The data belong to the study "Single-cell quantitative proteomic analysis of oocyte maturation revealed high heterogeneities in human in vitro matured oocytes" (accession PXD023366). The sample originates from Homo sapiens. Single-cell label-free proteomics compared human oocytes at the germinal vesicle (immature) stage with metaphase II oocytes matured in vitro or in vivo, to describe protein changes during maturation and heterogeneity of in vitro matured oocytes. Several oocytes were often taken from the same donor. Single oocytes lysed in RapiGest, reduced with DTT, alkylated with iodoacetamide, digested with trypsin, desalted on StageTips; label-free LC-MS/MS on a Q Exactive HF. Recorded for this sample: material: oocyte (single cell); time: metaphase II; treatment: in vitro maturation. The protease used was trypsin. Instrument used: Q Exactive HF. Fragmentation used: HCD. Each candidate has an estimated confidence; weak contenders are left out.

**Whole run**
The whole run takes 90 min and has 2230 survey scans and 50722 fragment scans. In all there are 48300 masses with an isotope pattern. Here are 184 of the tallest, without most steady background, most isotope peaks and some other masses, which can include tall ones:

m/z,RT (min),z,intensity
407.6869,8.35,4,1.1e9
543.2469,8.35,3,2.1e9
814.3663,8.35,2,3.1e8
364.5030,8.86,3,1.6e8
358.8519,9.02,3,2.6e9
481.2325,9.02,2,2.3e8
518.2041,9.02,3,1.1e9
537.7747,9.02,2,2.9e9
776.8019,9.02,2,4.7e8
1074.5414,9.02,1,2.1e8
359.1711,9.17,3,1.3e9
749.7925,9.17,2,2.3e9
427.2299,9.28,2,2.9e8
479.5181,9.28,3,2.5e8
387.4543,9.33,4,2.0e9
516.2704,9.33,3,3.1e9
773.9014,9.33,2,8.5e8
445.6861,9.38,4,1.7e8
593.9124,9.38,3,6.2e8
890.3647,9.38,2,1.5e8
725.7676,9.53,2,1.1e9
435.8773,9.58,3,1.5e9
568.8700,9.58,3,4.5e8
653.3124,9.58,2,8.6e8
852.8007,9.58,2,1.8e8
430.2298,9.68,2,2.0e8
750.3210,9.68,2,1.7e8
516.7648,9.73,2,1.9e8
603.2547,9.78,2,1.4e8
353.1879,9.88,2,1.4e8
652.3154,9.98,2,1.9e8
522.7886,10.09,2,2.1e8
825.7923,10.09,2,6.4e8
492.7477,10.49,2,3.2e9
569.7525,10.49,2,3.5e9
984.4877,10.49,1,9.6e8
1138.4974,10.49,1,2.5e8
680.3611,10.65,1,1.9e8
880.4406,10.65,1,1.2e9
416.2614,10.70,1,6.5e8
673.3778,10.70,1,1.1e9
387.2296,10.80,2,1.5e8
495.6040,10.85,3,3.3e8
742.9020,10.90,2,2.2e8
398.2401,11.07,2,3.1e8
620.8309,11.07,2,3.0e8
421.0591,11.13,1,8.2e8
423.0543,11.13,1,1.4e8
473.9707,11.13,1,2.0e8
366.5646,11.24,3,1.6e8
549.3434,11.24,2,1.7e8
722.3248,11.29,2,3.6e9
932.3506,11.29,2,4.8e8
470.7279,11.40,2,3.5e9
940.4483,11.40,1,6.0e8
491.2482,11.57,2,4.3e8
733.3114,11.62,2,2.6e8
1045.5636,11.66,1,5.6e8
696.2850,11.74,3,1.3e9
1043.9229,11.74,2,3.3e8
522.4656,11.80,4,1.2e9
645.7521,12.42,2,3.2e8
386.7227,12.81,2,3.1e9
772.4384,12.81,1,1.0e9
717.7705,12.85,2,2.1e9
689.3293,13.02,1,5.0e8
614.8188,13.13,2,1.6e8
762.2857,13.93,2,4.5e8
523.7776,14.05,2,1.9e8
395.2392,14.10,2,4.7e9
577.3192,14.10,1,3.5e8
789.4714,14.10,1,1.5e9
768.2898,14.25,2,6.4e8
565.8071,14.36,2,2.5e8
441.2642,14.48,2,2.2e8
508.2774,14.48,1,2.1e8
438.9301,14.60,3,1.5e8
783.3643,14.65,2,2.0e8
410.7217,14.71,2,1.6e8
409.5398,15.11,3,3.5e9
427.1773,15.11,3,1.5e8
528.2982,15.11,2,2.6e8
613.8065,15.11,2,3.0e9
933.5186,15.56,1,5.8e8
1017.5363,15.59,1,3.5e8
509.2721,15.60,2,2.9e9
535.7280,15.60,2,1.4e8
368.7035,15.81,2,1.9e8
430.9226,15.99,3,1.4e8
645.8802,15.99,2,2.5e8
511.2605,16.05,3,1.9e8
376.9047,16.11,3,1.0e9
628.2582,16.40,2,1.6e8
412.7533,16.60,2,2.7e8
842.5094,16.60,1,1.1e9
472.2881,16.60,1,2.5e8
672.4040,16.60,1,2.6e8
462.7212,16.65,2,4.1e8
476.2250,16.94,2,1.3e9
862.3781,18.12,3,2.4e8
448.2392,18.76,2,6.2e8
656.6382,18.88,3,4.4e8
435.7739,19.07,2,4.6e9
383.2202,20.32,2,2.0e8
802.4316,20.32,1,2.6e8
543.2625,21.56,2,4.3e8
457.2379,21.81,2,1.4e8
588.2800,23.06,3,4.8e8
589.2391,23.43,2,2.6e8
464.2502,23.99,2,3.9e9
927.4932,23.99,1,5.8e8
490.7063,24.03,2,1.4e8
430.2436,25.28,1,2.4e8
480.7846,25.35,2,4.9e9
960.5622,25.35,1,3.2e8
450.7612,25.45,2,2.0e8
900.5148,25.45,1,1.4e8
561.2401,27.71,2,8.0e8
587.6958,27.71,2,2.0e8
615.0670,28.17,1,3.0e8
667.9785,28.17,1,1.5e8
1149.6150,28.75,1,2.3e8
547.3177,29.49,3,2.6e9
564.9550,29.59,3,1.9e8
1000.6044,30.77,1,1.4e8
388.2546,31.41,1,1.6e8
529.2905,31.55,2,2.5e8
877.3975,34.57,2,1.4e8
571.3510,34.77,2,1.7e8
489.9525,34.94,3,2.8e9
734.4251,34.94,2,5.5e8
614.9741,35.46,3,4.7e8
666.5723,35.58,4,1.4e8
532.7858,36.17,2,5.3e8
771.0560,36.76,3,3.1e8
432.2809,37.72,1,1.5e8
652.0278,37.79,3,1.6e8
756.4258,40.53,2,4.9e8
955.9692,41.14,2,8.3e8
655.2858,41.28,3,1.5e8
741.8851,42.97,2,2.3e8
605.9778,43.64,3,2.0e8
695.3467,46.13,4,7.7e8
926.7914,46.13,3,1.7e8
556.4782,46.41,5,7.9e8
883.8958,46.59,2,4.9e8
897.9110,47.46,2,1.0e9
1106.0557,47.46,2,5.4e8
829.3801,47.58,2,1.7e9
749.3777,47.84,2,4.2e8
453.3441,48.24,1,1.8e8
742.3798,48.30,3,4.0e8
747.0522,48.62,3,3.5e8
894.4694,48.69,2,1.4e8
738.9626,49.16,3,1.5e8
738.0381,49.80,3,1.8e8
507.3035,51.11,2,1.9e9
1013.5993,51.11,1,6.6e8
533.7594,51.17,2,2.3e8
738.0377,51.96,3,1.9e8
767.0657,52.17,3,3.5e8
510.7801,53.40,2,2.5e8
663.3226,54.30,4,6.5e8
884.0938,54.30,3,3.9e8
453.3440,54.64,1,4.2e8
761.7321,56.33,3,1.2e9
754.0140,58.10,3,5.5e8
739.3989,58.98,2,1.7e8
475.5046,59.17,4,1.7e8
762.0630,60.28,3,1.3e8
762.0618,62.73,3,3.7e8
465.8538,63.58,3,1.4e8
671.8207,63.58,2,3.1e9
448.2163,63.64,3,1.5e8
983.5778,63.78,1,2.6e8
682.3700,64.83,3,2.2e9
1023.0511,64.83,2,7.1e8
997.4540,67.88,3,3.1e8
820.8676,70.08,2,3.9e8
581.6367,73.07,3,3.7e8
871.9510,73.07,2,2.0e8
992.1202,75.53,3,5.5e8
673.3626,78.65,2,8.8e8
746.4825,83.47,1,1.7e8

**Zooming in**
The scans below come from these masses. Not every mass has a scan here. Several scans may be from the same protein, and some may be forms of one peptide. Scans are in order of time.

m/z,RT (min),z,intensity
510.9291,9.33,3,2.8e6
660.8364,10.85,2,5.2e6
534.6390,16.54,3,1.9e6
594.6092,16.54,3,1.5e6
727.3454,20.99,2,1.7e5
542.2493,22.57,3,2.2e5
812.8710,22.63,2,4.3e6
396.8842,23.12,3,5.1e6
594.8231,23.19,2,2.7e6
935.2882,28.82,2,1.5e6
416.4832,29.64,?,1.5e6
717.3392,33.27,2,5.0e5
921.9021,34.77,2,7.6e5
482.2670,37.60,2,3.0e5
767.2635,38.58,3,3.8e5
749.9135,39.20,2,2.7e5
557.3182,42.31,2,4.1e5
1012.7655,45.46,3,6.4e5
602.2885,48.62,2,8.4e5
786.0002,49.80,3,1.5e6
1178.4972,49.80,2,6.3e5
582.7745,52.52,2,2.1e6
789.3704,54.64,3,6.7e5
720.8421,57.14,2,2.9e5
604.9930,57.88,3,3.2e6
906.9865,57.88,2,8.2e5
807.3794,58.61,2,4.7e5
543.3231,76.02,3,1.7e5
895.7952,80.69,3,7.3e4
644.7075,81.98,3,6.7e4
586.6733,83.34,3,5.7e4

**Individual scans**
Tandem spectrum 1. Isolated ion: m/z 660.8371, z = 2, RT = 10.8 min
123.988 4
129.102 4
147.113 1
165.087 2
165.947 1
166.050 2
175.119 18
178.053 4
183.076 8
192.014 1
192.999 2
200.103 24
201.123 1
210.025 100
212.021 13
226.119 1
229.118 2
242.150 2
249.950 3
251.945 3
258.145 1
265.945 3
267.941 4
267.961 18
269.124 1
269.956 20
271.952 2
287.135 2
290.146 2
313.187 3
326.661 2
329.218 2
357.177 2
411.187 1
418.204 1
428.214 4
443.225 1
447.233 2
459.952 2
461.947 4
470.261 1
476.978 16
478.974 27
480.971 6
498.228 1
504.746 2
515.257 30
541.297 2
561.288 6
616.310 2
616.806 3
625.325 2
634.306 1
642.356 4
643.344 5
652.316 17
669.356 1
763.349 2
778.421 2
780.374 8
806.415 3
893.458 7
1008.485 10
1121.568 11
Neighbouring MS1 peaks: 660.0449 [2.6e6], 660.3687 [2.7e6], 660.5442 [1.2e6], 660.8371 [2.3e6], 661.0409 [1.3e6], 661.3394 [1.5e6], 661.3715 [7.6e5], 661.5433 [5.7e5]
Top candidate: AQLDLQHPQDR [very strong, 99%]
Protein: Transducin-like enhancer protein 7 (TLE7, A0A1W2PR48)
Annotated peaks: 175.12 = y1, 290.15 = y2, 418.20 = y3, 515.26 = y4, 652.32 = y5, 326.66 = y5²⁺, 780.37 = y6, 893.46 = y7, 447.23 = y7²⁺, 1008.49 = y8, 504.75 = y8²⁺, 1121.57 = y9, 561.29 = y9²⁺, 200.10 = b2, 313.19 = b3, 428.21 = b4, 541.30 = b5, 669.36 = b6, 806.42 = b7, 498.23 = y4-NH3, 634.31 = y5-H2O, 763.35 = y6-NH3, 616.31 = y10-H2O²⁺, 616.81 = y10-NH3²⁺, 183.08 = b2-NH3, 411.19 = b4-NH3, 778.42 = a7, 357.18 = internal-QLD, 470.26 = internal-QLDL

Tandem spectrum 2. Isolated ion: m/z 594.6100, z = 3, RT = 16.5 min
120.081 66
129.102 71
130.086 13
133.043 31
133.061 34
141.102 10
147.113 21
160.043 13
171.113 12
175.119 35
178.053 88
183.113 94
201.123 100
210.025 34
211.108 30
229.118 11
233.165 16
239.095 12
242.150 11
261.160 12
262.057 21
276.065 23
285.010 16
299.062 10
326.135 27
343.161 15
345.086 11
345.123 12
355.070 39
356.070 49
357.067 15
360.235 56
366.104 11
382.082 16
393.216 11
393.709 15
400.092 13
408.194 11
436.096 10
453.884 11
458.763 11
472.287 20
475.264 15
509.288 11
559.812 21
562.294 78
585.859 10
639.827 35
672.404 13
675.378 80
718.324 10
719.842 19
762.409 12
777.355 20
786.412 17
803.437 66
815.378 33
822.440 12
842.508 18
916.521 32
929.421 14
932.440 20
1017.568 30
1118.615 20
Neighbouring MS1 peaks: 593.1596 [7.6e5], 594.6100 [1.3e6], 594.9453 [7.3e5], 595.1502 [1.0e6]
Top candidate: EVDC(+57.02)C(+57.02)TTLQLSN(+0.98)GKR [very strong, 99%]
Protein: NACHT, LRR and PYD domains-containing protein 11 (NLRP11, P59045)
Annotated peaks: 175.12 = y1, 360.24 = y3, 475.26 = y4, 562.29 = y5, 675.38 = y6, 803.44 = y7, 916.52 = y8, 458.76 = y8²⁺, 1017.57 = y9, 509.29 = y9²⁺, 1118.62 = y10, 559.81 = y10²⁺, 639.83 = y11²⁺, 719.84 = y12²⁺, 777.36 = y13²⁺, 229.12 = b2, 786.41 = y7-NH3, 393.22 = y7-H2O²⁺, 393.71 = y7-NH3²⁺, 211.11 = b2-H2O, 326.14 = b3-H2O, 201.12 = a2, 242.15 = internal-LQ, 276.07 = internal-DC(+57.02), 436.10 = internal-DC(+57.02)C(+57.02), 133.04 = imm. C(cam)

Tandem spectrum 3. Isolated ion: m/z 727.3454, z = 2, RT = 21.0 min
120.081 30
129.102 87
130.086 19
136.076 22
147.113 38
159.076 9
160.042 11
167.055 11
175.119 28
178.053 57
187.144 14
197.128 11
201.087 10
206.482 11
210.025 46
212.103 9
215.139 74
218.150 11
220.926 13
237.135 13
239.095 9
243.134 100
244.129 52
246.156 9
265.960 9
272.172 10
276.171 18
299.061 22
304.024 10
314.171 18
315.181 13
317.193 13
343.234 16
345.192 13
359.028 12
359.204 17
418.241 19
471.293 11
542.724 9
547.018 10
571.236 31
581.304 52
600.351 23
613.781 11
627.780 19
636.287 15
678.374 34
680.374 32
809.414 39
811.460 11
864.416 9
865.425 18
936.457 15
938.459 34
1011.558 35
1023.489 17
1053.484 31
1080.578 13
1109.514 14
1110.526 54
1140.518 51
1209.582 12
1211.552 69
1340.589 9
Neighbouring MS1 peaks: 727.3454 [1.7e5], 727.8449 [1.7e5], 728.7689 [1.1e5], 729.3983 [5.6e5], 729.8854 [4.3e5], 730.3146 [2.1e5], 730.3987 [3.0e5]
Top candidate: LEASDEEVYTAAR [very strong, 99%]
Protein: Mitochondrial potassium channel ATP-binding subunit (ABCB8, Q9NUT2)
Annotated peaks: 175.12 = y1, 246.16 = y2, 317.19 = y3, 418.24 = y4, 581.30 = y5, 680.37 = y6, 809.41 = y7, 938.46 = y8, 1053.48 = y9, 1140.52 = y10, 1211.55 = y11, 1340.59 = y12, 243.13 = b2, 314.17 = b3, 215.14 = a2, 244.13 = internal-TAA, 136.08 = imm. Y

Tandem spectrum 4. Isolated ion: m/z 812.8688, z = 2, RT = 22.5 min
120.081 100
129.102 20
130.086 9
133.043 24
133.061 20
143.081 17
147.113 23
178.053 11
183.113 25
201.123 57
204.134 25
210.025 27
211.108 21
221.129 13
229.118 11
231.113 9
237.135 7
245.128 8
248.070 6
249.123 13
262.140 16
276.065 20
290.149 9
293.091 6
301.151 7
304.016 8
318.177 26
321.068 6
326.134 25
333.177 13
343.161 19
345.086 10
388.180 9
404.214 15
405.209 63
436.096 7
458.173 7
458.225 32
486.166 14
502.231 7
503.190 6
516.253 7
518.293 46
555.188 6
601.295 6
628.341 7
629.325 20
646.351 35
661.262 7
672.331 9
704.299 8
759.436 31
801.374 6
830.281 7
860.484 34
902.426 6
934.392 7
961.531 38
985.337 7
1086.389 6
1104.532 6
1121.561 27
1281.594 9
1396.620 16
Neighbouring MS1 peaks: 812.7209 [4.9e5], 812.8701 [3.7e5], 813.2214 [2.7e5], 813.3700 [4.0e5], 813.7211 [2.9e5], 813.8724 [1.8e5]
Against scan 2, this peptide measures about 157.09 Da lighter. Recurring here: scan 2's b2. Moved by the same mass: scan 2's y4 to 318.18 (y3 here), y5 to 405.21 (y4 here), y6 to 518.29 (y5 here), y7 to 646.35 (y6 here), y8 to 759.44 (y7 here).
Top candidate: EVDC(+57.02)C(+57.02)TTLQLSNGK [very strong, 99%]
Protein: NACHT, LRR and PYD domains-containing protein 11 (NLRP11, P59045)
Annotated peaks: 147.11 = y1, 204.13 = y2, 318.18 = y3, 405.21 = y4, 518.29 = y5, 646.35 = y6, 759.44 = y7, 860.48 = y8, 961.53 = y9, 1121.56 = y10, 1281.59 = y11, 1396.62 = y12, 229.12 = b2, 129.10 = y1-H2O, 130.09 = y1-NH3, 301.15 = y3-NH3, 388.18 = y4-NH3, 628.34 = y6-H2O, 629.33 = y6-NH3, 1104.53 = y10-NH3, 211.11 = b2-H2O, 326.13 = b3-H2O, 486.17 = b4-H2O, 201.12 = a2, 248.07 = internal-DC(+57.02)-CO, 276.07 = internal-DC(+57.02), 321.07 = internal-C(+57.02)C(+57.02), 436.10 = internal-DC(+57.02)C(+57.02), 133.04 = imm. C(cam)

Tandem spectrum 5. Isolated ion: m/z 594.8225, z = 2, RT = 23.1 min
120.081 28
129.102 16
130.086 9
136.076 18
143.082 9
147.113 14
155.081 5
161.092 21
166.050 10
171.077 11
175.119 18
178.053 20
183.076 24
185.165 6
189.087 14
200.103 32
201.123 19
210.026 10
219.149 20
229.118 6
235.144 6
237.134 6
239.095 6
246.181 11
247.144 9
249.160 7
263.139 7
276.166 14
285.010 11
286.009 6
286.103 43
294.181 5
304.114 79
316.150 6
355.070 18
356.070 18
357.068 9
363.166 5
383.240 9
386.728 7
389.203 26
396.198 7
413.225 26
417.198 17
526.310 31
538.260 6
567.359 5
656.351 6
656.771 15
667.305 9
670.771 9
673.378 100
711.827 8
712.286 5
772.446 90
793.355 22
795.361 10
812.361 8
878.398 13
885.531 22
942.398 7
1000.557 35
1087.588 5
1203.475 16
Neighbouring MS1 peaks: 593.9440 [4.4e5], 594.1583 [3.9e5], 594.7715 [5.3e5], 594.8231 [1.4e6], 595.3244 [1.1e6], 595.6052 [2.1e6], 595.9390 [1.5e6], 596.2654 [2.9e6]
Top candidate: TSDIVFLHTR [very strong, 99%]
Protein: Transducin-like enhancer protein 7 (TLE7, A0A1W2PR48)
Annotated peaks: 175.12 = y1, 276.17 = y2, 413.23 = y3, 526.31 = y4, 673.38 = y5, 772.45 = y6, 386.73 = y6²⁺, 885.53 = y7, 1000.56 = y8, 1087.59 = y9, 189.09 = b2, 304.11 = b3, 417.20 = b4, 396.20 = y3-NH3, 656.35 = y5-NH3, 171.08 = b2-H2O, 286.10 = b3-H2O, 161.09 = a2, 389.20 = a4, 201.12 = internal-DI-CO, 219.15 = internal-VF-CO, 229.12 = internal-DI, 247.14 = internal-VF, 316.15 = internal-SDI, 120.08 = imm. F

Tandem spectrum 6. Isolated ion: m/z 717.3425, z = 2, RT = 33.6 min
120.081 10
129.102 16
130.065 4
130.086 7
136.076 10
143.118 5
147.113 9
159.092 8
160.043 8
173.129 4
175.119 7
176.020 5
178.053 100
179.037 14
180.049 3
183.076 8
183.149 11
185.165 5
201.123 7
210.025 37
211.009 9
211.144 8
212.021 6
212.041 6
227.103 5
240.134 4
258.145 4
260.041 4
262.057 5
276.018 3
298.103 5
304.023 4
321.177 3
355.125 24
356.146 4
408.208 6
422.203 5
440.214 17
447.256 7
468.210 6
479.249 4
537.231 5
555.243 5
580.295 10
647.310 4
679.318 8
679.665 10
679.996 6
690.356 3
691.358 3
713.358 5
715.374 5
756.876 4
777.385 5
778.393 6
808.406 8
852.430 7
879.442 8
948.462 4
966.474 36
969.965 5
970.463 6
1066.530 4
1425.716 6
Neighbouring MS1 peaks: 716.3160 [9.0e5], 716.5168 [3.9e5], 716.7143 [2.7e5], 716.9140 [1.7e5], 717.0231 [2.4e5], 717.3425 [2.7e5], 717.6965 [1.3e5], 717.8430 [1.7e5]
Top candidate: (-17.03)-QADGISAEVTASSSK [very strong, 99%]
Protein: Bone morphogenetic protein 15 (BMP15, O95972)
Annotated peaks: 147.11 = y1, 321.18 = y3, 408.21 = y4, 479.25 = y5, 580.30 = y6, 808.41 = y8, 879.44 = y9, 966.47 = y10, 183.08 = b2, 298.10 = b3, 355.13 = b4, 468.21 = b5, 555.24 = b6, 129.10 = y1-H2O, 130.09 = y1-NH3, 948.46 = y10-H2O, 537.23 = b6-H2O, 440.21 = a5, 240.13 = internal-GIS-H2O, 258.15 = internal-GIS

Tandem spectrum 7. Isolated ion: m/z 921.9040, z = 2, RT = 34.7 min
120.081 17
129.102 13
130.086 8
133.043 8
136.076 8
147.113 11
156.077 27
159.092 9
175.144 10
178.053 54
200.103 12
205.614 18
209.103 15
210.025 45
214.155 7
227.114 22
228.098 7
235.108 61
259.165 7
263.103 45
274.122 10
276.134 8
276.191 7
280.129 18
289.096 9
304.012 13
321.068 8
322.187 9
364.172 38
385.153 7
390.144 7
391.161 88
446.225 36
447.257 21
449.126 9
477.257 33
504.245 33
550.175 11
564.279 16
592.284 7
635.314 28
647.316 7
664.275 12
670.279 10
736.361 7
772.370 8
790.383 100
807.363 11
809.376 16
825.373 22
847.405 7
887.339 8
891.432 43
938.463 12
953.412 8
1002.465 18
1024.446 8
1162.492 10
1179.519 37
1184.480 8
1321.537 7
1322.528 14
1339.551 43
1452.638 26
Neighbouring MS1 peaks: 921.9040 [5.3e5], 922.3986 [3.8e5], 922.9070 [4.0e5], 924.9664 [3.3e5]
Top candidate: DFQLC(+57.02)C(+57.02)QTPTDLHAH [very strong, 99%]
Protein: NACHT, LRR and PYD domains-containing protein 11 (NLRP11, P59045)
Annotated peaks: 156.08 = y1, 227.11 = y2, 364.17 = y3, 477.26 = y4, 592.28 = y5, 790.38 = y7, 891.43 = y8, 1179.52 = y10, 1339.55 = y11, 670.28 = y11²⁺, 1452.64 = y12, 263.10 = b2, 391.16 = b3, 504.25 = b4, 664.28 = b5, 209.10 = y2-H2O, 772.37 = y7-H2O, 1002.47 = y9-NH3, 1162.49 = y10-NH3, 1321.54 = y11-H2O, 1322.53 = y11-NH3, 235.11 = a2, 274.12 = internal-LC(+57.02), 276.13 = internal-FQ, 289.10 = internal-C(+57.02)Q, 321.07 = internal-C(+57.02)C(+57.02), 322.19 = internal-LHA, 390.14 = internal-C(+57.02)QT, 449.13 = internal-C(+57.02)C(+57.02)Q, 550.18 = internal-C(+57.02)C(+57.02)QT, 564.28 = internal-PTDLH, 635.31 = internal-PTDLHA, 120.08 = imm. F, 133.04 = imm. C(cam)

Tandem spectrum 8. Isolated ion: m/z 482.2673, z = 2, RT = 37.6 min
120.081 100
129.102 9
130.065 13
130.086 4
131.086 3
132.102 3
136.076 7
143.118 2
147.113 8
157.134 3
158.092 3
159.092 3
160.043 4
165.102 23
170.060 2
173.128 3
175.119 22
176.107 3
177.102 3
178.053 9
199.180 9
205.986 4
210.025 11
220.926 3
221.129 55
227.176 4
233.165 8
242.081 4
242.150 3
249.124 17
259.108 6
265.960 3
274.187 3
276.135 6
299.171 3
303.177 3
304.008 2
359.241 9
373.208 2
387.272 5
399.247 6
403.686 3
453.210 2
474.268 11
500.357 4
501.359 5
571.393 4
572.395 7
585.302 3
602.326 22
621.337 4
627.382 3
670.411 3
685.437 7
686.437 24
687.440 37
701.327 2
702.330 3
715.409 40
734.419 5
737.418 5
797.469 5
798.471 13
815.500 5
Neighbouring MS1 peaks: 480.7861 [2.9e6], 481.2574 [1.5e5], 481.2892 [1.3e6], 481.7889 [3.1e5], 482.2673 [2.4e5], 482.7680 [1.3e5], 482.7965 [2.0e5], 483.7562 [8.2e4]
Top candidate: TFLQDLAR [very strong, 99%]
Protein: Etoposide-induced protein 2.4 homolog (EI24, O14681)
Annotated peaks: 175.12 = y1, 359.24 = y3, 474.27 = y4, 602.33 = y5, 715.41 = y6, 249.12 = b2, 158.09 = y1-NH3, 585.30 = y5-NH3, 221.13 = a2, 242.15 = internal-LQ, 120.08 = imm. F
Probable second peptide in the scan: FQNALLVR, 2+, precursor 480.79. Ions: 274.19 = y2, 276.14 = b2, 387.27 = y3, 500.36 = y4, 571.39 = y5, 685.44 = y6

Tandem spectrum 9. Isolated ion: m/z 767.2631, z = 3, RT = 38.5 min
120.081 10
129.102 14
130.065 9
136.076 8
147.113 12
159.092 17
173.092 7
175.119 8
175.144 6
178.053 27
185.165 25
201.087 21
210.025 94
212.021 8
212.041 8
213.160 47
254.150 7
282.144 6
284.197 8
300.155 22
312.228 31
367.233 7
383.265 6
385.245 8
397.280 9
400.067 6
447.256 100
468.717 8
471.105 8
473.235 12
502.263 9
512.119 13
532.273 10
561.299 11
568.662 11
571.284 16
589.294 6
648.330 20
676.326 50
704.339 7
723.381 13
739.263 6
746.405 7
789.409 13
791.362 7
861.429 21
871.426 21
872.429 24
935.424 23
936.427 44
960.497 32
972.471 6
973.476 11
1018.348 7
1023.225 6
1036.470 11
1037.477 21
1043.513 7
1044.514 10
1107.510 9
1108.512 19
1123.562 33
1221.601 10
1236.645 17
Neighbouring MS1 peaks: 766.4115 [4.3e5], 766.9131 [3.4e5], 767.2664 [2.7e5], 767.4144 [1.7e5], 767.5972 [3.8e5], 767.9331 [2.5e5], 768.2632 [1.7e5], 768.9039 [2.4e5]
Top candidate: unidentified

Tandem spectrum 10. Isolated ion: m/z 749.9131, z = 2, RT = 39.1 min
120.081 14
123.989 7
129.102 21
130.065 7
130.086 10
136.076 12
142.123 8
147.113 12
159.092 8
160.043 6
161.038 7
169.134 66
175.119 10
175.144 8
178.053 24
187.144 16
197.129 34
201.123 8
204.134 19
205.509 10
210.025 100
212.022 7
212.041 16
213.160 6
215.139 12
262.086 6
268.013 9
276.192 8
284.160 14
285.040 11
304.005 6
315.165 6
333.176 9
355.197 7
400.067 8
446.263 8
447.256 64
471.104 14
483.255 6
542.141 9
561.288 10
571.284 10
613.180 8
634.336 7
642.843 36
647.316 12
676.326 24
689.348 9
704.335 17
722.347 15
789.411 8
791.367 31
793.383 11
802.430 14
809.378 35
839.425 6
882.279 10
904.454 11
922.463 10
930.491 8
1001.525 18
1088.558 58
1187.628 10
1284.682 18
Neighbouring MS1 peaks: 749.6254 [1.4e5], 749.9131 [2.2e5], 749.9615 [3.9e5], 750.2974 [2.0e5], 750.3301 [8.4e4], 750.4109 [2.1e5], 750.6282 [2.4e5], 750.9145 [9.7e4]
Top candidate: LTPVSAQLQDIEGK [very strong, 99%]
Protein: Cytochrome P450 20A1 (CYP20A1, Q6UW02)
Annotated peaks: 147.11 = y1, 204.13 = y2, 333.18 = y3, 446.26 = y4, 561.29 = y5, 689.35 = y6, 802.43 = y7, 930.49 = y8, 1001.53 = y9, 1088.56 = y10, 1187.63 = y11, 1284.68 = y12, 642.84 = y12²⁺, 215.14 = b2, 129.10 = y1-H2O, 130.09 = y1-NH3, 315.17 = y3-H2O, 634.34 = y12-NH3²⁺, 197.13 = b2-H2O, 187.14 = a2, 284.16 = internal-PVS, 355.20 = internal-PVSA, 483.26 = internal-PVSAQ

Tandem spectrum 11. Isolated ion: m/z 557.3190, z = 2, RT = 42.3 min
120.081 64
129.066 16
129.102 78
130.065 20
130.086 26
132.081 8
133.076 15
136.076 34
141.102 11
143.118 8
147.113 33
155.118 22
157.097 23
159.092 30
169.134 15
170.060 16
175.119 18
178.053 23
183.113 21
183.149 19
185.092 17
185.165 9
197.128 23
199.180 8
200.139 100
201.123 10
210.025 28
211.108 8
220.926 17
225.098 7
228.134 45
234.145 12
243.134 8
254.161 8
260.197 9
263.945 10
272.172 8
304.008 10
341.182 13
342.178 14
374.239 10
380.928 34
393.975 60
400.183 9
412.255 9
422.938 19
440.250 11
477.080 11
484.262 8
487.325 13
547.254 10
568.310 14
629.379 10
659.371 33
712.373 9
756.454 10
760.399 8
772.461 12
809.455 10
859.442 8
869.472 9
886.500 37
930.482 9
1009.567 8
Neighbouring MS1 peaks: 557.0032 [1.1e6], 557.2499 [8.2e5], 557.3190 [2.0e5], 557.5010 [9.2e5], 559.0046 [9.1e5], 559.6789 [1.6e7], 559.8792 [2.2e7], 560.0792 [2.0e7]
Top candidate: NINIGDLNIK [very strong, 99%]
Protein: AP-3 complex subunit sigma-2 (AP3S2, P59780) (or a close relative)
Annotated peaks: 147.11 = y1, 260.20 = y2, 374.24 = y3, 487.33 = y4, 659.37 = y6, 772.46 = y7, 886.50 = y8, 228.13 = b2, 342.18 = b3, 129.10 = y1-H2O, 130.09 = y1-NH3, 869.47 = y8-NH3, 211.11 = b2-NH3, 200.14 = a2, 400.18 = internal-NIGD

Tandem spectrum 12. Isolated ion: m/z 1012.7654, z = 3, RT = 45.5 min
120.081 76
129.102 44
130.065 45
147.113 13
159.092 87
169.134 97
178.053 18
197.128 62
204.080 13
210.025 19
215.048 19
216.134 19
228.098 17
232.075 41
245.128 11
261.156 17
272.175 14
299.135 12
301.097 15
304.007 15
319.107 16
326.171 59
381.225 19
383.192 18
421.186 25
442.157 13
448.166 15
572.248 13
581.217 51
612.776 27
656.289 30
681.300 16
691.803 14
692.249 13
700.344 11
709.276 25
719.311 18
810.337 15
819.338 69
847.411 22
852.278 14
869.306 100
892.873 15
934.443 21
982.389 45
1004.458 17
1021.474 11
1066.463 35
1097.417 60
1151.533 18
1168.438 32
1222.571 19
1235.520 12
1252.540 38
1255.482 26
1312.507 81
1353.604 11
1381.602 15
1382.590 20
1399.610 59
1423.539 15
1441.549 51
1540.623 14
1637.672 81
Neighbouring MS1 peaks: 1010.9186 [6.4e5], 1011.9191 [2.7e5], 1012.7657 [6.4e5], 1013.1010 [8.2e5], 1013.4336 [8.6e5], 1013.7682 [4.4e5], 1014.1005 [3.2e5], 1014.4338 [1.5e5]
Top candidate: AC(+57.02)SFSKPSNSWFPVEGSADIC(+57.02)QC(+57.02)C(+57.02)NK [very strong, 99%]
Protein: Zona pellucida sperm-binding protein 3 (ZP3, P21754)
Annotated peaks: 147.11 = y1, 261.16 = y2, 421.19 = y3, 581.22 = y4, 709.28 = y5, 869.31 = y6, 982.39 = y7, 1097.42 = y8, 1255.48 = y10, 1312.51 = y11, 1441.55 = y12, 1540.62 = y13, 1637.67 = y14, 819.34 = y14²⁺, 892.87 = y15²⁺, 232.08 = b2, 319.11 = b3, 681.30 = b6, 1066.46 = b10, 1252.54 = b11, 1399.61 = b12, 129.10 = y1-H2O, 692.25 = y5-NH3, 852.28 = y6-NH3, 1423.54 = y12-H2O, 810.34 = y14-H2O²⁺, 301.10 = b3-H2O, 448.17 = b4-H2O, 1235.52 = b11-NH3, 1381.60 = b12-H2O, 1382.59 = b12-NH3, 204.08 = a2, 169.13 = internal-PV-CO, 197.13 = internal-PV, 216.13 = internal-SK, 245.13 = internal-FP, 299.14 = internal-PSN, 326.17 = internal-PVE, 383.19 = internal-PVEG, 572.25 = internal-PSNSW, 719.31 = internal-PSNSWF, 120.08 = imm. F, 159.09 = imm. W

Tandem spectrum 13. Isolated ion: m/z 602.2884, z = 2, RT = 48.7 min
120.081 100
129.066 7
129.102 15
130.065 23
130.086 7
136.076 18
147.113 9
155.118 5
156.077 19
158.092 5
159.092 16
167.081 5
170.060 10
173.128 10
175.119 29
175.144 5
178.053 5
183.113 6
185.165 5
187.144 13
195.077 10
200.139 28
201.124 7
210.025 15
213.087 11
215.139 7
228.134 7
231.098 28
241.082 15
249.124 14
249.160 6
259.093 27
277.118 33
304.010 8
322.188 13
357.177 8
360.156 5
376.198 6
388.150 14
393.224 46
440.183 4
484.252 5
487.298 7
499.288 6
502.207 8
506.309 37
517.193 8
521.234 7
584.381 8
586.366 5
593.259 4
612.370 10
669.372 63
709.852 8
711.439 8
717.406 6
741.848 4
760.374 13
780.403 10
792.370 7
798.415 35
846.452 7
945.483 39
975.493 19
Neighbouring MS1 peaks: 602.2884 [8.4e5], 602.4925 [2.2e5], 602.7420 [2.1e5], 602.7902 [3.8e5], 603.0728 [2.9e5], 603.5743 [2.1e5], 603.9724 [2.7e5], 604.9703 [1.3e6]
Top candidate: EEFEYIAFR [very strong, 99%]
Protein: Endoplasmic reticulum junction formation protein lunapark (LNPK, Q9C0E8)
Annotated peaks: 175.12 = y1, 322.19 = y2, 393.22 = y3, 506.31 = y4, 669.37 = y5, 798.42 = y6, 945.48 = y7, 259.09 = b2, 158.09 = y1-NH3, 376.20 = y3-NH3, 780.40 = y6-H2O, 241.08 = b2-H2O, 388.15 = b3-H2O, 517.19 = b4-H2O, 231.10 = a2, 249.12 = internal-EF-CO, 277.12 = internal-EF, 440.18 = internal-FEY, 120.08 = imm. F, 136.08 = imm. Y
Probable second peptide in the scan: NIEEMVAQLR, 2+, precursor 601.81. Ions: 228.13 = b2, 357.18 = b3, 487.30 = y4, 586.37 = y5, 717.41 = y6, 846.45 = y7, 975.49 = y8

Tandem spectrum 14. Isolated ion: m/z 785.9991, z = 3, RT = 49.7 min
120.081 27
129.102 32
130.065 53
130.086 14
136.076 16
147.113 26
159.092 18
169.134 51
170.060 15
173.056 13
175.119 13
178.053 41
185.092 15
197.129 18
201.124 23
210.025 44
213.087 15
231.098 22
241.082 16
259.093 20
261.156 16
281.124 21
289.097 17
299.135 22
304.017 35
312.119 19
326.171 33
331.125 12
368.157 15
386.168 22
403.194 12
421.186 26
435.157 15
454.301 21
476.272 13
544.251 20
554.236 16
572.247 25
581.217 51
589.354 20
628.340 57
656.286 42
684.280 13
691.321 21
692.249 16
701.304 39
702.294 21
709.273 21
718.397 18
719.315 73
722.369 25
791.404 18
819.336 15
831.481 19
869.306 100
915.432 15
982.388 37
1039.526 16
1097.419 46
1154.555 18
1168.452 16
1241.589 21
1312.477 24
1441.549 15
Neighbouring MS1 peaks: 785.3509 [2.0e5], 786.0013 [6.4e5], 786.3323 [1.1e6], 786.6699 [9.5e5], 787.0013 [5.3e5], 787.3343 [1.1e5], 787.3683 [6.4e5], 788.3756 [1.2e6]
Relative to scan 12, the neutral mass is about 680.30 Da lighter. Shared peaks include scan 12's y3, y4, y5, y6, y7, y8, y12 and y14²⁺. Moved by the same mass: that scan's b10 to 386.17 (b4 here), b11 to 572.25 (b5 here), b12 to 719.32 (b6 here).
Top candidate: PSNSWFPVEGSADIC(+57.02)QC(+57.02)C(+57.02)NK [very strong, 99%]
Protein: Zona pellucida sperm-binding protein 3 (ZP3, P21754)
Annotated peaks: 147.11 = y1, 261.16 = y2, 421.19 = y3, 581.22 = y4, 709.27 = y5, 869.31 = y6, 435.16 = y6²⁺, 982.39 = y7, 1097.42 = y8, 1168.45 = y9, 1441.55 = y12, 819.34 = y14²⁺, 185.09 = b2, 299.14 = b3, 386.17 = b4, 572.25 = b5, 719.32 = b6, 915.43 = b8, 129.10 = y1-H2O, 130.09 = y1-NH3, 692.25 = y5-NH3, 281.12 = b3-H2O, 368.16 = b4-H2O, 554.24 = b5-H2O, 701.30 = b6-H2O, 702.29 = b6-NH3, 544.25 = a5, 691.32 = a6, 169.13 = internal-PV-CO, 197.13 = internal-PV, 289.10 = internal-C(+57.02)Q, 326.17 = internal-PVE, 331.13 = internal-GSAD, 120.08 = imm. F, 159.09 = imm. W

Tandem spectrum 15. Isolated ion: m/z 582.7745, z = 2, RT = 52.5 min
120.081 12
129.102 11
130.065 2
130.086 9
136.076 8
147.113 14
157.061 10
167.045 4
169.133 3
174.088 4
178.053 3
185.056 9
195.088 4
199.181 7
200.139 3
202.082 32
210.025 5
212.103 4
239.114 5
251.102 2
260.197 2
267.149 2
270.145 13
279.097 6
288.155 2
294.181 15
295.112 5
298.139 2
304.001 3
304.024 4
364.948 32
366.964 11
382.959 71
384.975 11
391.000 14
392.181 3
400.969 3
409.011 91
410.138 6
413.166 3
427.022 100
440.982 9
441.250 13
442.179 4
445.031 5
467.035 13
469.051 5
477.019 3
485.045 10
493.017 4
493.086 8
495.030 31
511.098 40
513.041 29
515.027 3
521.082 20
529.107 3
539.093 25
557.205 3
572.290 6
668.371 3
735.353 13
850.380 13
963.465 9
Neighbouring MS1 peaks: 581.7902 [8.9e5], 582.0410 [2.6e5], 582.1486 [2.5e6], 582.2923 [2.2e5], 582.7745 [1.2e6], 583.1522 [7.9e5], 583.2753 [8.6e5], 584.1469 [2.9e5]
Top candidate: SNLDYMFFK [very strong, 99%]
Protein: NACHT, LRR and PYD domains-containing protein 11 (NLRP11, P59045)
Annotated peaks: 147.11 = y1, 294.18 = y2, 441.25 = y3, 572.29 = y4, 735.35 = y5, 850.38 = y6, 963.47 = y7, 202.08 = b2, 129.10 = y1-H2O, 130.09 = y1-NH3, 185.06 = b2-NH3, 298.14 = b3-NH3, 413.17 = b4-NH3, 174.09 = a2, 392.18 = internal-LDY, 410.14 = internal-DYM, 442.18 = internal-YMF, 557.21 = internal-DYMF, 120.08 = imm. F, 136.08 = imm. Y

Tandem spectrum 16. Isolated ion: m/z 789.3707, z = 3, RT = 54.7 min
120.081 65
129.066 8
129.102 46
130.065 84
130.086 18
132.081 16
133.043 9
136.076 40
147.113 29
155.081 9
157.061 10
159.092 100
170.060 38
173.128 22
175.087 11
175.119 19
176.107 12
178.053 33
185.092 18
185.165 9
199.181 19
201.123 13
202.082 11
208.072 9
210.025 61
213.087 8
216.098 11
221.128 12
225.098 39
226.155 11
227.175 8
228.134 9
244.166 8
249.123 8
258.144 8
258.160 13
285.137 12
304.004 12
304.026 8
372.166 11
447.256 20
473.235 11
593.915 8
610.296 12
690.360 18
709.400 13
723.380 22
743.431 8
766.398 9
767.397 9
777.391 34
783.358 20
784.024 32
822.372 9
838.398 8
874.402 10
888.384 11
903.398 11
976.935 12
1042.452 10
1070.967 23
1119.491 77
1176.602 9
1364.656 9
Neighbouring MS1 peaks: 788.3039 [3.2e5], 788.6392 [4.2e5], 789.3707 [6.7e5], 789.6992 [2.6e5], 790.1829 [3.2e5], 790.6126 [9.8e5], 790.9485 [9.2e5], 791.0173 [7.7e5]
Top candidate: KPGMFFNPEESELDLTYGNR with a sodium ion in place of a proton (+21.982 Da) (unlocalised) [weak, 40%]; alternatively something unlisted [weak, 60%]
Protein: Glucose-6-phosphate 1-dehydrogenase (G6PD, P11413), if the peptide is right
Annotated peaks: 175.12 = y1, 610.30 = y5, 723.38 = y6, 838.40 = y7, 903.40 = y15²⁺, 976.94 = y16²⁺, 1042.45 = y17²⁺, 1070.97 = y18²⁺, 1119.49 = y19²⁺, 226.16 = b2, 783.36 = p-H2O³⁺, 120.08 = imm. F, 136.08 = imm. Y

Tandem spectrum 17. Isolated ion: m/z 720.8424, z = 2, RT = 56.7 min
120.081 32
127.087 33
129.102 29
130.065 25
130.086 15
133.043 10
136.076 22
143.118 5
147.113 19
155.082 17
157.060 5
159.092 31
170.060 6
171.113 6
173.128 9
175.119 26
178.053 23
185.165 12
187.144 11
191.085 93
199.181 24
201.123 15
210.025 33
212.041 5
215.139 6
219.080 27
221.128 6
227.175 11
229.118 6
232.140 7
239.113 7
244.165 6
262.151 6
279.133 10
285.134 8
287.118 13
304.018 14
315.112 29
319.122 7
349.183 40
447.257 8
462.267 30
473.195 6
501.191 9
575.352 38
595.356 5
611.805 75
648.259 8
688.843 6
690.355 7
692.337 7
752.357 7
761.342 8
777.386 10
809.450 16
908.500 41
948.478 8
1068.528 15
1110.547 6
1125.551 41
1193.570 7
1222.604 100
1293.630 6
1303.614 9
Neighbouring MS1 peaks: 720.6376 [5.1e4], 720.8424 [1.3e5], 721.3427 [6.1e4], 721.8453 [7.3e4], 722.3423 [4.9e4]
Top candidate: M(+15.99)APGC(+57.02)WFLISSR [very strong, 99%]
Protein: NACHT, LRR and PYD domains-containing protein 11 (NLRP11, P59045)
Annotated peaks: 175.12 = y1, 262.15 = y2, 349.18 = y3, 462.27 = y4, 575.35 = y5, 908.50 = y7, 1068.53 = y8, 1125.55 = y9, 1222.60 = y10, 611.81 = y10²⁺, 1293.63 = y11, 219.08 = b2, 155.08 = b2-CH4SO, 191.09 = a2, 688.84 = p-CH4SO²⁺, 173.13 = internal-IS-CO, 199.18 = internal-LI-CO, 201.12 = internal-IS, 227.18 = internal-LI, 315.11 = internal-PGC(+57.02), 501.19 = internal-PGC(+57.02)W, 648.26 = internal-PGC(+57.02)WF, 761.34 = internal-PGC(+57.02)WFL, 120.08 = imm. F, 133.04 = imm. C(cam), 159.09 = imm. W

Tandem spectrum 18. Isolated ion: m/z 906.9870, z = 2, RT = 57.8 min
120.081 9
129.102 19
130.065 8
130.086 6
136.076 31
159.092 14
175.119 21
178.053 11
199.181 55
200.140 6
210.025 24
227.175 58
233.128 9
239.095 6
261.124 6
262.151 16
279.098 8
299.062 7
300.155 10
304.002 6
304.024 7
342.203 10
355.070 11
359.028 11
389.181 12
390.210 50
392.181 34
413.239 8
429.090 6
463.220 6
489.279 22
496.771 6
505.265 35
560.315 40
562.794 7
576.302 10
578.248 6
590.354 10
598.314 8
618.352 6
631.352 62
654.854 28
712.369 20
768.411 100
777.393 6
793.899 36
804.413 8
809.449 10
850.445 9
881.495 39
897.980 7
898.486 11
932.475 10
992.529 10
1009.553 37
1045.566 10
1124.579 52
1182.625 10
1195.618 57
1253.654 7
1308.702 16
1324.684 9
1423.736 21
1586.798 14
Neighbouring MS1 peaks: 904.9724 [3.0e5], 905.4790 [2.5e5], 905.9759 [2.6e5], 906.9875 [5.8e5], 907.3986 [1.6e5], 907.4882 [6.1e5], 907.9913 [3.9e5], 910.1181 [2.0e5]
Top candidate: LLYDLADQLHAAVGASR [very strong, 99%]
Protein: Electron transfer flavoprotein subunit alpha, mitochondrial (ETFA, P13804)
Annotated peaks: 175.12 = y1, 262.15 = y2, 390.21 = y4, 489.28 = y5, 560.32 = y6, 631.35 = y7, 768.41 = y8, 881.50 = y9, 1009.55 = y10, 1124.58 = y11, 562.79 = y11²⁺, 1195.62 = y12, 598.31 = y12²⁺, 1308.70 = y13, 654.85 = y13²⁺, 1586.80 = y15, 793.90 = y15²⁺, 850.45 = y16²⁺, 227.18 = b2, 505.27 = b4, 618.35 = b5, 804.41 = b7, 932.48 = b8, 1045.57 = b9, 1182.63 = b10, 1253.65 = b11, 1324.68 = b12, 992.53 = y10-NH3, 496.77 = y10-NH3²⁺, 199.18 = a2, 590.35 = a5, 897.98 = p-H2O²⁺, 279.10 = internal-YD, 300.16 = internal-DLA, 392.18 = internal-LYD, 463.22 = internal-YDLA, 136.08 = imm. Y, 898.49 = p-H2O²⁺ 13C

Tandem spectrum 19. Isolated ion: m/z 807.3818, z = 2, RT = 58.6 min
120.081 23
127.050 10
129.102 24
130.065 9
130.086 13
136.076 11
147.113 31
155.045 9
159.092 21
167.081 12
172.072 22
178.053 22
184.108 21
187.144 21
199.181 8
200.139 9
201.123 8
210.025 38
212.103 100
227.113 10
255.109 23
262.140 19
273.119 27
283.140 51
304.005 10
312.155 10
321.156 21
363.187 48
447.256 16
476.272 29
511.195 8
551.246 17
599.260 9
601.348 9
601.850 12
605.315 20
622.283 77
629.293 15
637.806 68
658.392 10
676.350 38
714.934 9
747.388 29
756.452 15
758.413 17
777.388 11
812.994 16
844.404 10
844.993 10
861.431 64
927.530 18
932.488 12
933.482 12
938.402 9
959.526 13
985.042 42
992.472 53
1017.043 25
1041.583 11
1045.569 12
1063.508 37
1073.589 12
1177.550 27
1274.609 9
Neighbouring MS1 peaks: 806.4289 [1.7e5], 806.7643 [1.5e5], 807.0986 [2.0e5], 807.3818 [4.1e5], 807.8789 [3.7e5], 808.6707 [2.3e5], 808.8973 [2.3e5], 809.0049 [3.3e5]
Top candidate: (-17.03)-QDLPNAMNAAEITDK [very strong, 99%]
Protein: ADP-ribosylation factor 1 (ARF1, P84077) (or a close relative)
Annotated peaks: 147.11 = y1, 262.14 = y2, 363.19 = y3, 476.27 = y4, 605.32 = y5, 676.35 = y6, 747.39 = y7, 861.43 = y8, 992.47 = y9, 1063.51 = y10, 1177.55 = y11, 1274.61 = y12, 637.81 = y12²⁺, 551.25 = b5, 622.28 = b6, 938.40 = b9, 129.10 = y1-H2O, 130.09 = y1-NH3, 844.40 = y8-NH3, 629.29 = y12-NH3²⁺, 312.16 = a3, 184.11 = internal-PN-CO, 212.10 = internal-PN, 283.14 = internal-PNA, 599.26 = internal-PNAMNA

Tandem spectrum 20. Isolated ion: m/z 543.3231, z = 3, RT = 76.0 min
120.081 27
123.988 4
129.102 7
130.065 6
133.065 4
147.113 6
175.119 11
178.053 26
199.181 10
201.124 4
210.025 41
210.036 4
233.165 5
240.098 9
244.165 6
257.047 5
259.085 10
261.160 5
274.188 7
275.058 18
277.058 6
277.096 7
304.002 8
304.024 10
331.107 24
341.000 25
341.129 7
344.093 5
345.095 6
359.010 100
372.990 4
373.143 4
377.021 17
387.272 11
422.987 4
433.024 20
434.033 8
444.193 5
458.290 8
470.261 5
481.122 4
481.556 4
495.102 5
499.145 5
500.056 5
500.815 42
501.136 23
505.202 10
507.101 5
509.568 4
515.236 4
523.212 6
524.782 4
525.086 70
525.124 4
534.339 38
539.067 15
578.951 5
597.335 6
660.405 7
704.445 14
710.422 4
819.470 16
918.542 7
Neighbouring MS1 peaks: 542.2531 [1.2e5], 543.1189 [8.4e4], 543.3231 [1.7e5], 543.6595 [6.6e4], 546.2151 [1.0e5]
Top candidate: LIGQQGLVDGLFLVR [very strong, 99%]
Protein: Growth factor receptor-bound protein 7 (GRB7, Q14451)
Annotated peaks: 175.12 = y1, 274.19 = y2, 387.27 = y3, 534.34 = y4, 704.45 = y6, 819.47 = y7, 918.54 = y8, 597.34 = b6, 710.42 = b7, 199.18 = a2, 120.08 = imm. F

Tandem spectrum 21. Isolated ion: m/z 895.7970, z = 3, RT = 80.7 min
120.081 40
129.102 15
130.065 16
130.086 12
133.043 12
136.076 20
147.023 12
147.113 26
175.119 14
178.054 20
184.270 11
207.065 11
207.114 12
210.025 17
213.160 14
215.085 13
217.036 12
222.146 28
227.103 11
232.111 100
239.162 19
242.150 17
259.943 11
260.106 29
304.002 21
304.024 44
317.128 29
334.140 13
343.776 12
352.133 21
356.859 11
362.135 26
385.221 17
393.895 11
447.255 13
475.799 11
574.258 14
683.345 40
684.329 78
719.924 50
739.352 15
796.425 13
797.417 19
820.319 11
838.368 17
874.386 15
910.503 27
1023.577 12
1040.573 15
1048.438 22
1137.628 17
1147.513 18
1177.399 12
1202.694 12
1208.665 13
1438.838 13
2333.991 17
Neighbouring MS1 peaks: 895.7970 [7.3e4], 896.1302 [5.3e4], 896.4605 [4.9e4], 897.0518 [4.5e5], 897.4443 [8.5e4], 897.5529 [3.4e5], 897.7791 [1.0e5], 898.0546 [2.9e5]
Top candidate: C(+57.02)VGFTEADVSVLQAANILLPSN(+0.98)THK [strong, 85%]; alternatively something unlisted [very weak, 15%]
Protein: NACHT, LRR and PYD domains-containing protein 11 (NLRP11, P59045)
Annotated peaks: 147.11 = y1, 385.22 = y3, 684.33 = y6, 797.42 = y7, 910.50 = y8, 1023.58 = y9, 1137.63 = y10, 1208.67 = y11, 260.11 = b2, 317.13 = b3, 129.10 = y1-H2O, 130.09 = y1-NH3, 1048.44 = b10-H2O, 1147.51 = b11-H2O, 133.04 = a1, 232.11 = a2, 213.16 = internal-VL, 242.15 = internal-LQ, 120.08 = imm. F

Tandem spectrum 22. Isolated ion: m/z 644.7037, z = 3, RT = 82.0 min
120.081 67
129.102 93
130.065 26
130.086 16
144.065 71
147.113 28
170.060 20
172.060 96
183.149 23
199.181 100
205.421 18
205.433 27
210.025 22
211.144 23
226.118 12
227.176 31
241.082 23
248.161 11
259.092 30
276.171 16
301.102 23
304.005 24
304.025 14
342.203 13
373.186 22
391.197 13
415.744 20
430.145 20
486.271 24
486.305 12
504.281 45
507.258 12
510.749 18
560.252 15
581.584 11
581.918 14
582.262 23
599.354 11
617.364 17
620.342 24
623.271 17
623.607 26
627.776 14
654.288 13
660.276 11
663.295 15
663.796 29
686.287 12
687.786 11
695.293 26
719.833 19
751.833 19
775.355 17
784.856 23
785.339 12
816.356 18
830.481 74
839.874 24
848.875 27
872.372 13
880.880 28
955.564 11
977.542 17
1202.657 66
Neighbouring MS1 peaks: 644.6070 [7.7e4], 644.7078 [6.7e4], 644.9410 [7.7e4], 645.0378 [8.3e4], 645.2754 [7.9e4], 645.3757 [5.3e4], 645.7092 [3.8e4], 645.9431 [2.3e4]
Top candidate: ILDFKLPQFPLIQMTK [very strong, 99%]
Protein: NACHT, LRR and PYD domains-containing protein 11 (NLRP11, P59045)
Annotated peaks: 147.11 = y1, 248.16 = y2, 507.26 = y4, 620.34 = y5, 830.48 = y7, 415.74 = y7²⁺, 977.54 = y8, 1202.66 = y10, 227.18 = b2, 342.20 = b3, 617.36 = b5, 955.56 = b8, 129.10 = y1-H2O, 130.09 = y1-NH3, 599.35 = b5-H2O, 199.18 = a2, 373.19 = internal-PQF, 391.20 = internal-DFK, 486.27 = internal-LPQF, 486.31 = internal-FKLP, 504.28 = internal-LDFK, 120.08 = imm. F

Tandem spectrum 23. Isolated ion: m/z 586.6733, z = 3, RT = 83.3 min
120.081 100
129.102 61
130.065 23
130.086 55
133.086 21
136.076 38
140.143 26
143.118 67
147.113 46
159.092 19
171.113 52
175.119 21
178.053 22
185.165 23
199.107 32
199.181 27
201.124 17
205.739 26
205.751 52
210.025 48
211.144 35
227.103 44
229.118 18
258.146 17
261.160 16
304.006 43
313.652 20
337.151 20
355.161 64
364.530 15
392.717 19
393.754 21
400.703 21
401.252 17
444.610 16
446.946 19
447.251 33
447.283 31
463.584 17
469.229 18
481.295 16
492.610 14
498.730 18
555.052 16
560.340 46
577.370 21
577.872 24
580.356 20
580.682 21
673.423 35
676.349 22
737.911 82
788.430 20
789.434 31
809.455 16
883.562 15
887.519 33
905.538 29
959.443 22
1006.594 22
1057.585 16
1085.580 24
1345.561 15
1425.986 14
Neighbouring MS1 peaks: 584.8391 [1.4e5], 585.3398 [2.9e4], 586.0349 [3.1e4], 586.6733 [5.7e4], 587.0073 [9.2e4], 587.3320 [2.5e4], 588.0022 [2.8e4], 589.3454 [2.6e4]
Top candidate: GLLPEELTPLILATQK, carrying a sodium ion in place of a proton (+21.982 Da) at an undetermined site [strong, 90%]
Protein: Electron transfer flavoprotein subunit alpha, mitochondrial (ETFA, P13804)
Annotated peaks: 147.11 = y1, 447.25 = y4, 560.34 = y5, 673.42 = y6, 393.75 = y7²⁺, 883.56 = y8, 737.91 = y13²⁺, 171.11 = b2, 1085.58 = b10, 129.10 = y1-H2O, 130.09 = y1-NH3, 258.15 = y2-NH3, 143.12 = a2, 1057.59 = a10

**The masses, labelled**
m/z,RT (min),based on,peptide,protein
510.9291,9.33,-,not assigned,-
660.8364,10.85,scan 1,AQLDLQHPQDR,TLE7
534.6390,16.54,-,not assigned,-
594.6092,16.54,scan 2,EVDC(+57.02)C(+57.02)TTLQLSN(+0.98)GKR,NLRP11
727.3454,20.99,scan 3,LEASDEEVYTAAR,ABCB8
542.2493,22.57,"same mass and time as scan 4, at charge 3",EVDC(+57.02)C(+57.02)TTLQLSNGK,NLRP11
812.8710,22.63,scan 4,EVDC(+57.02)C(+57.02)TTLQLSNGK,NLRP11
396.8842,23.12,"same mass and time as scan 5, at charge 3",TSDIVFLHTR,TLE7
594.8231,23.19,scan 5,TSDIVFLHTR,TLE7
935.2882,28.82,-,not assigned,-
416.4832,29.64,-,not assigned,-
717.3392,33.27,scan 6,(-17.03)-QADGISAEVTASSSK,BMP15
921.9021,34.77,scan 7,DFQLC(+57.02)C(+57.02)QTPTDLHAH,NLRP11
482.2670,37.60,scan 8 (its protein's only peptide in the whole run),TFLQDLAR,EI24 (rests on one peptide)
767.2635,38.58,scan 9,not assigned,-
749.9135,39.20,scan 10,LTPVSAQLQDIEGK,CYP20A1
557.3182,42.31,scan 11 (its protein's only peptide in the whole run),NINIGDLNIK,AP3S2 (or a close relative) (rests on one peptide)
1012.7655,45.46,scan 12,AC(+57.02)SFSKPSNSWFPVEGSADIC(+57.02)QC(+57.02)C(+57.02)NK,ZP3
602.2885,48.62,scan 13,EEFEYIAFR,LNPK
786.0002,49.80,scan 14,PSNSWFPVEGSADIC(+57.02)QC(+57.02)C(+57.02)NK,ZP3
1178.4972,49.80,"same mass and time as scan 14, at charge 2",PSNSWFPVEGSADIC(+57.02)QC(+57.02)C(+57.02)NK,ZP3
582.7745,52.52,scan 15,SNLDYMFFK,NLRP11
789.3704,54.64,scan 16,"KPGMFFNPEESELDLTYGNR and a sodium ion in place of a proton (+21.982 Da), position not fixed by the fragments (only a guess)","G6PD, if the peptide is right"
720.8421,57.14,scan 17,M(+15.99)APGC(+57.02)WFLISSR,NLRP11
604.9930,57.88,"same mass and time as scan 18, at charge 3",LLYDLADQLHAAVGASR,ETFA
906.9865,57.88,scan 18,LLYDLADQLHAAVGASR,ETFA
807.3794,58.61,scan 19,(-17.03)-QDLPNAMNAAEITDK,ARF1 (or a close relative)
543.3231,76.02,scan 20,LIGQQGLVDGLFLVR,GRB7
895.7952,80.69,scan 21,C(+57.02)VGFTEADVSVLQAANILLPSN(+0.98)THK,NLRP11
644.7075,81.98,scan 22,ILDFKLPQFPLIQMTK,NLRP11
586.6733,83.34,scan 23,"GLLPEELTPLILATQK plus a sodium ion in place of a proton (+21.982 Da), site not determined",ETFA

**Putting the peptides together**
- Scans 1 and 5: 2 peptides of Transducin-like enhancer protein 7 (TLE7, A0A1W2PR48). These scans cover residues 198-208 and 350-359 of its 441 residues.
- Scans 2, 4, 7, 15, 17, 21 and 22: 7 peptides of NACHT, LRR and PYD domains-containing protein 11 (NLRP11, P59045). These scans cover residues 34-49, 267-278, 291-305, 358-372, 419-443 and 1006-1014 of its 1033 residues.
- Scans 12 and 14: 2 peptides of Zona pellucida sperm-binding protein 3 (ZP3, P21754). These scans cover residues 299-324 of its 424 residues.
- Scans 18 and 23: 2 peptides of Electron transfer flavoprotein subunit alpha, mitochondrial (ETFA, P13804). These scans cover residues 86-101 and 233-249 of its 333 residues.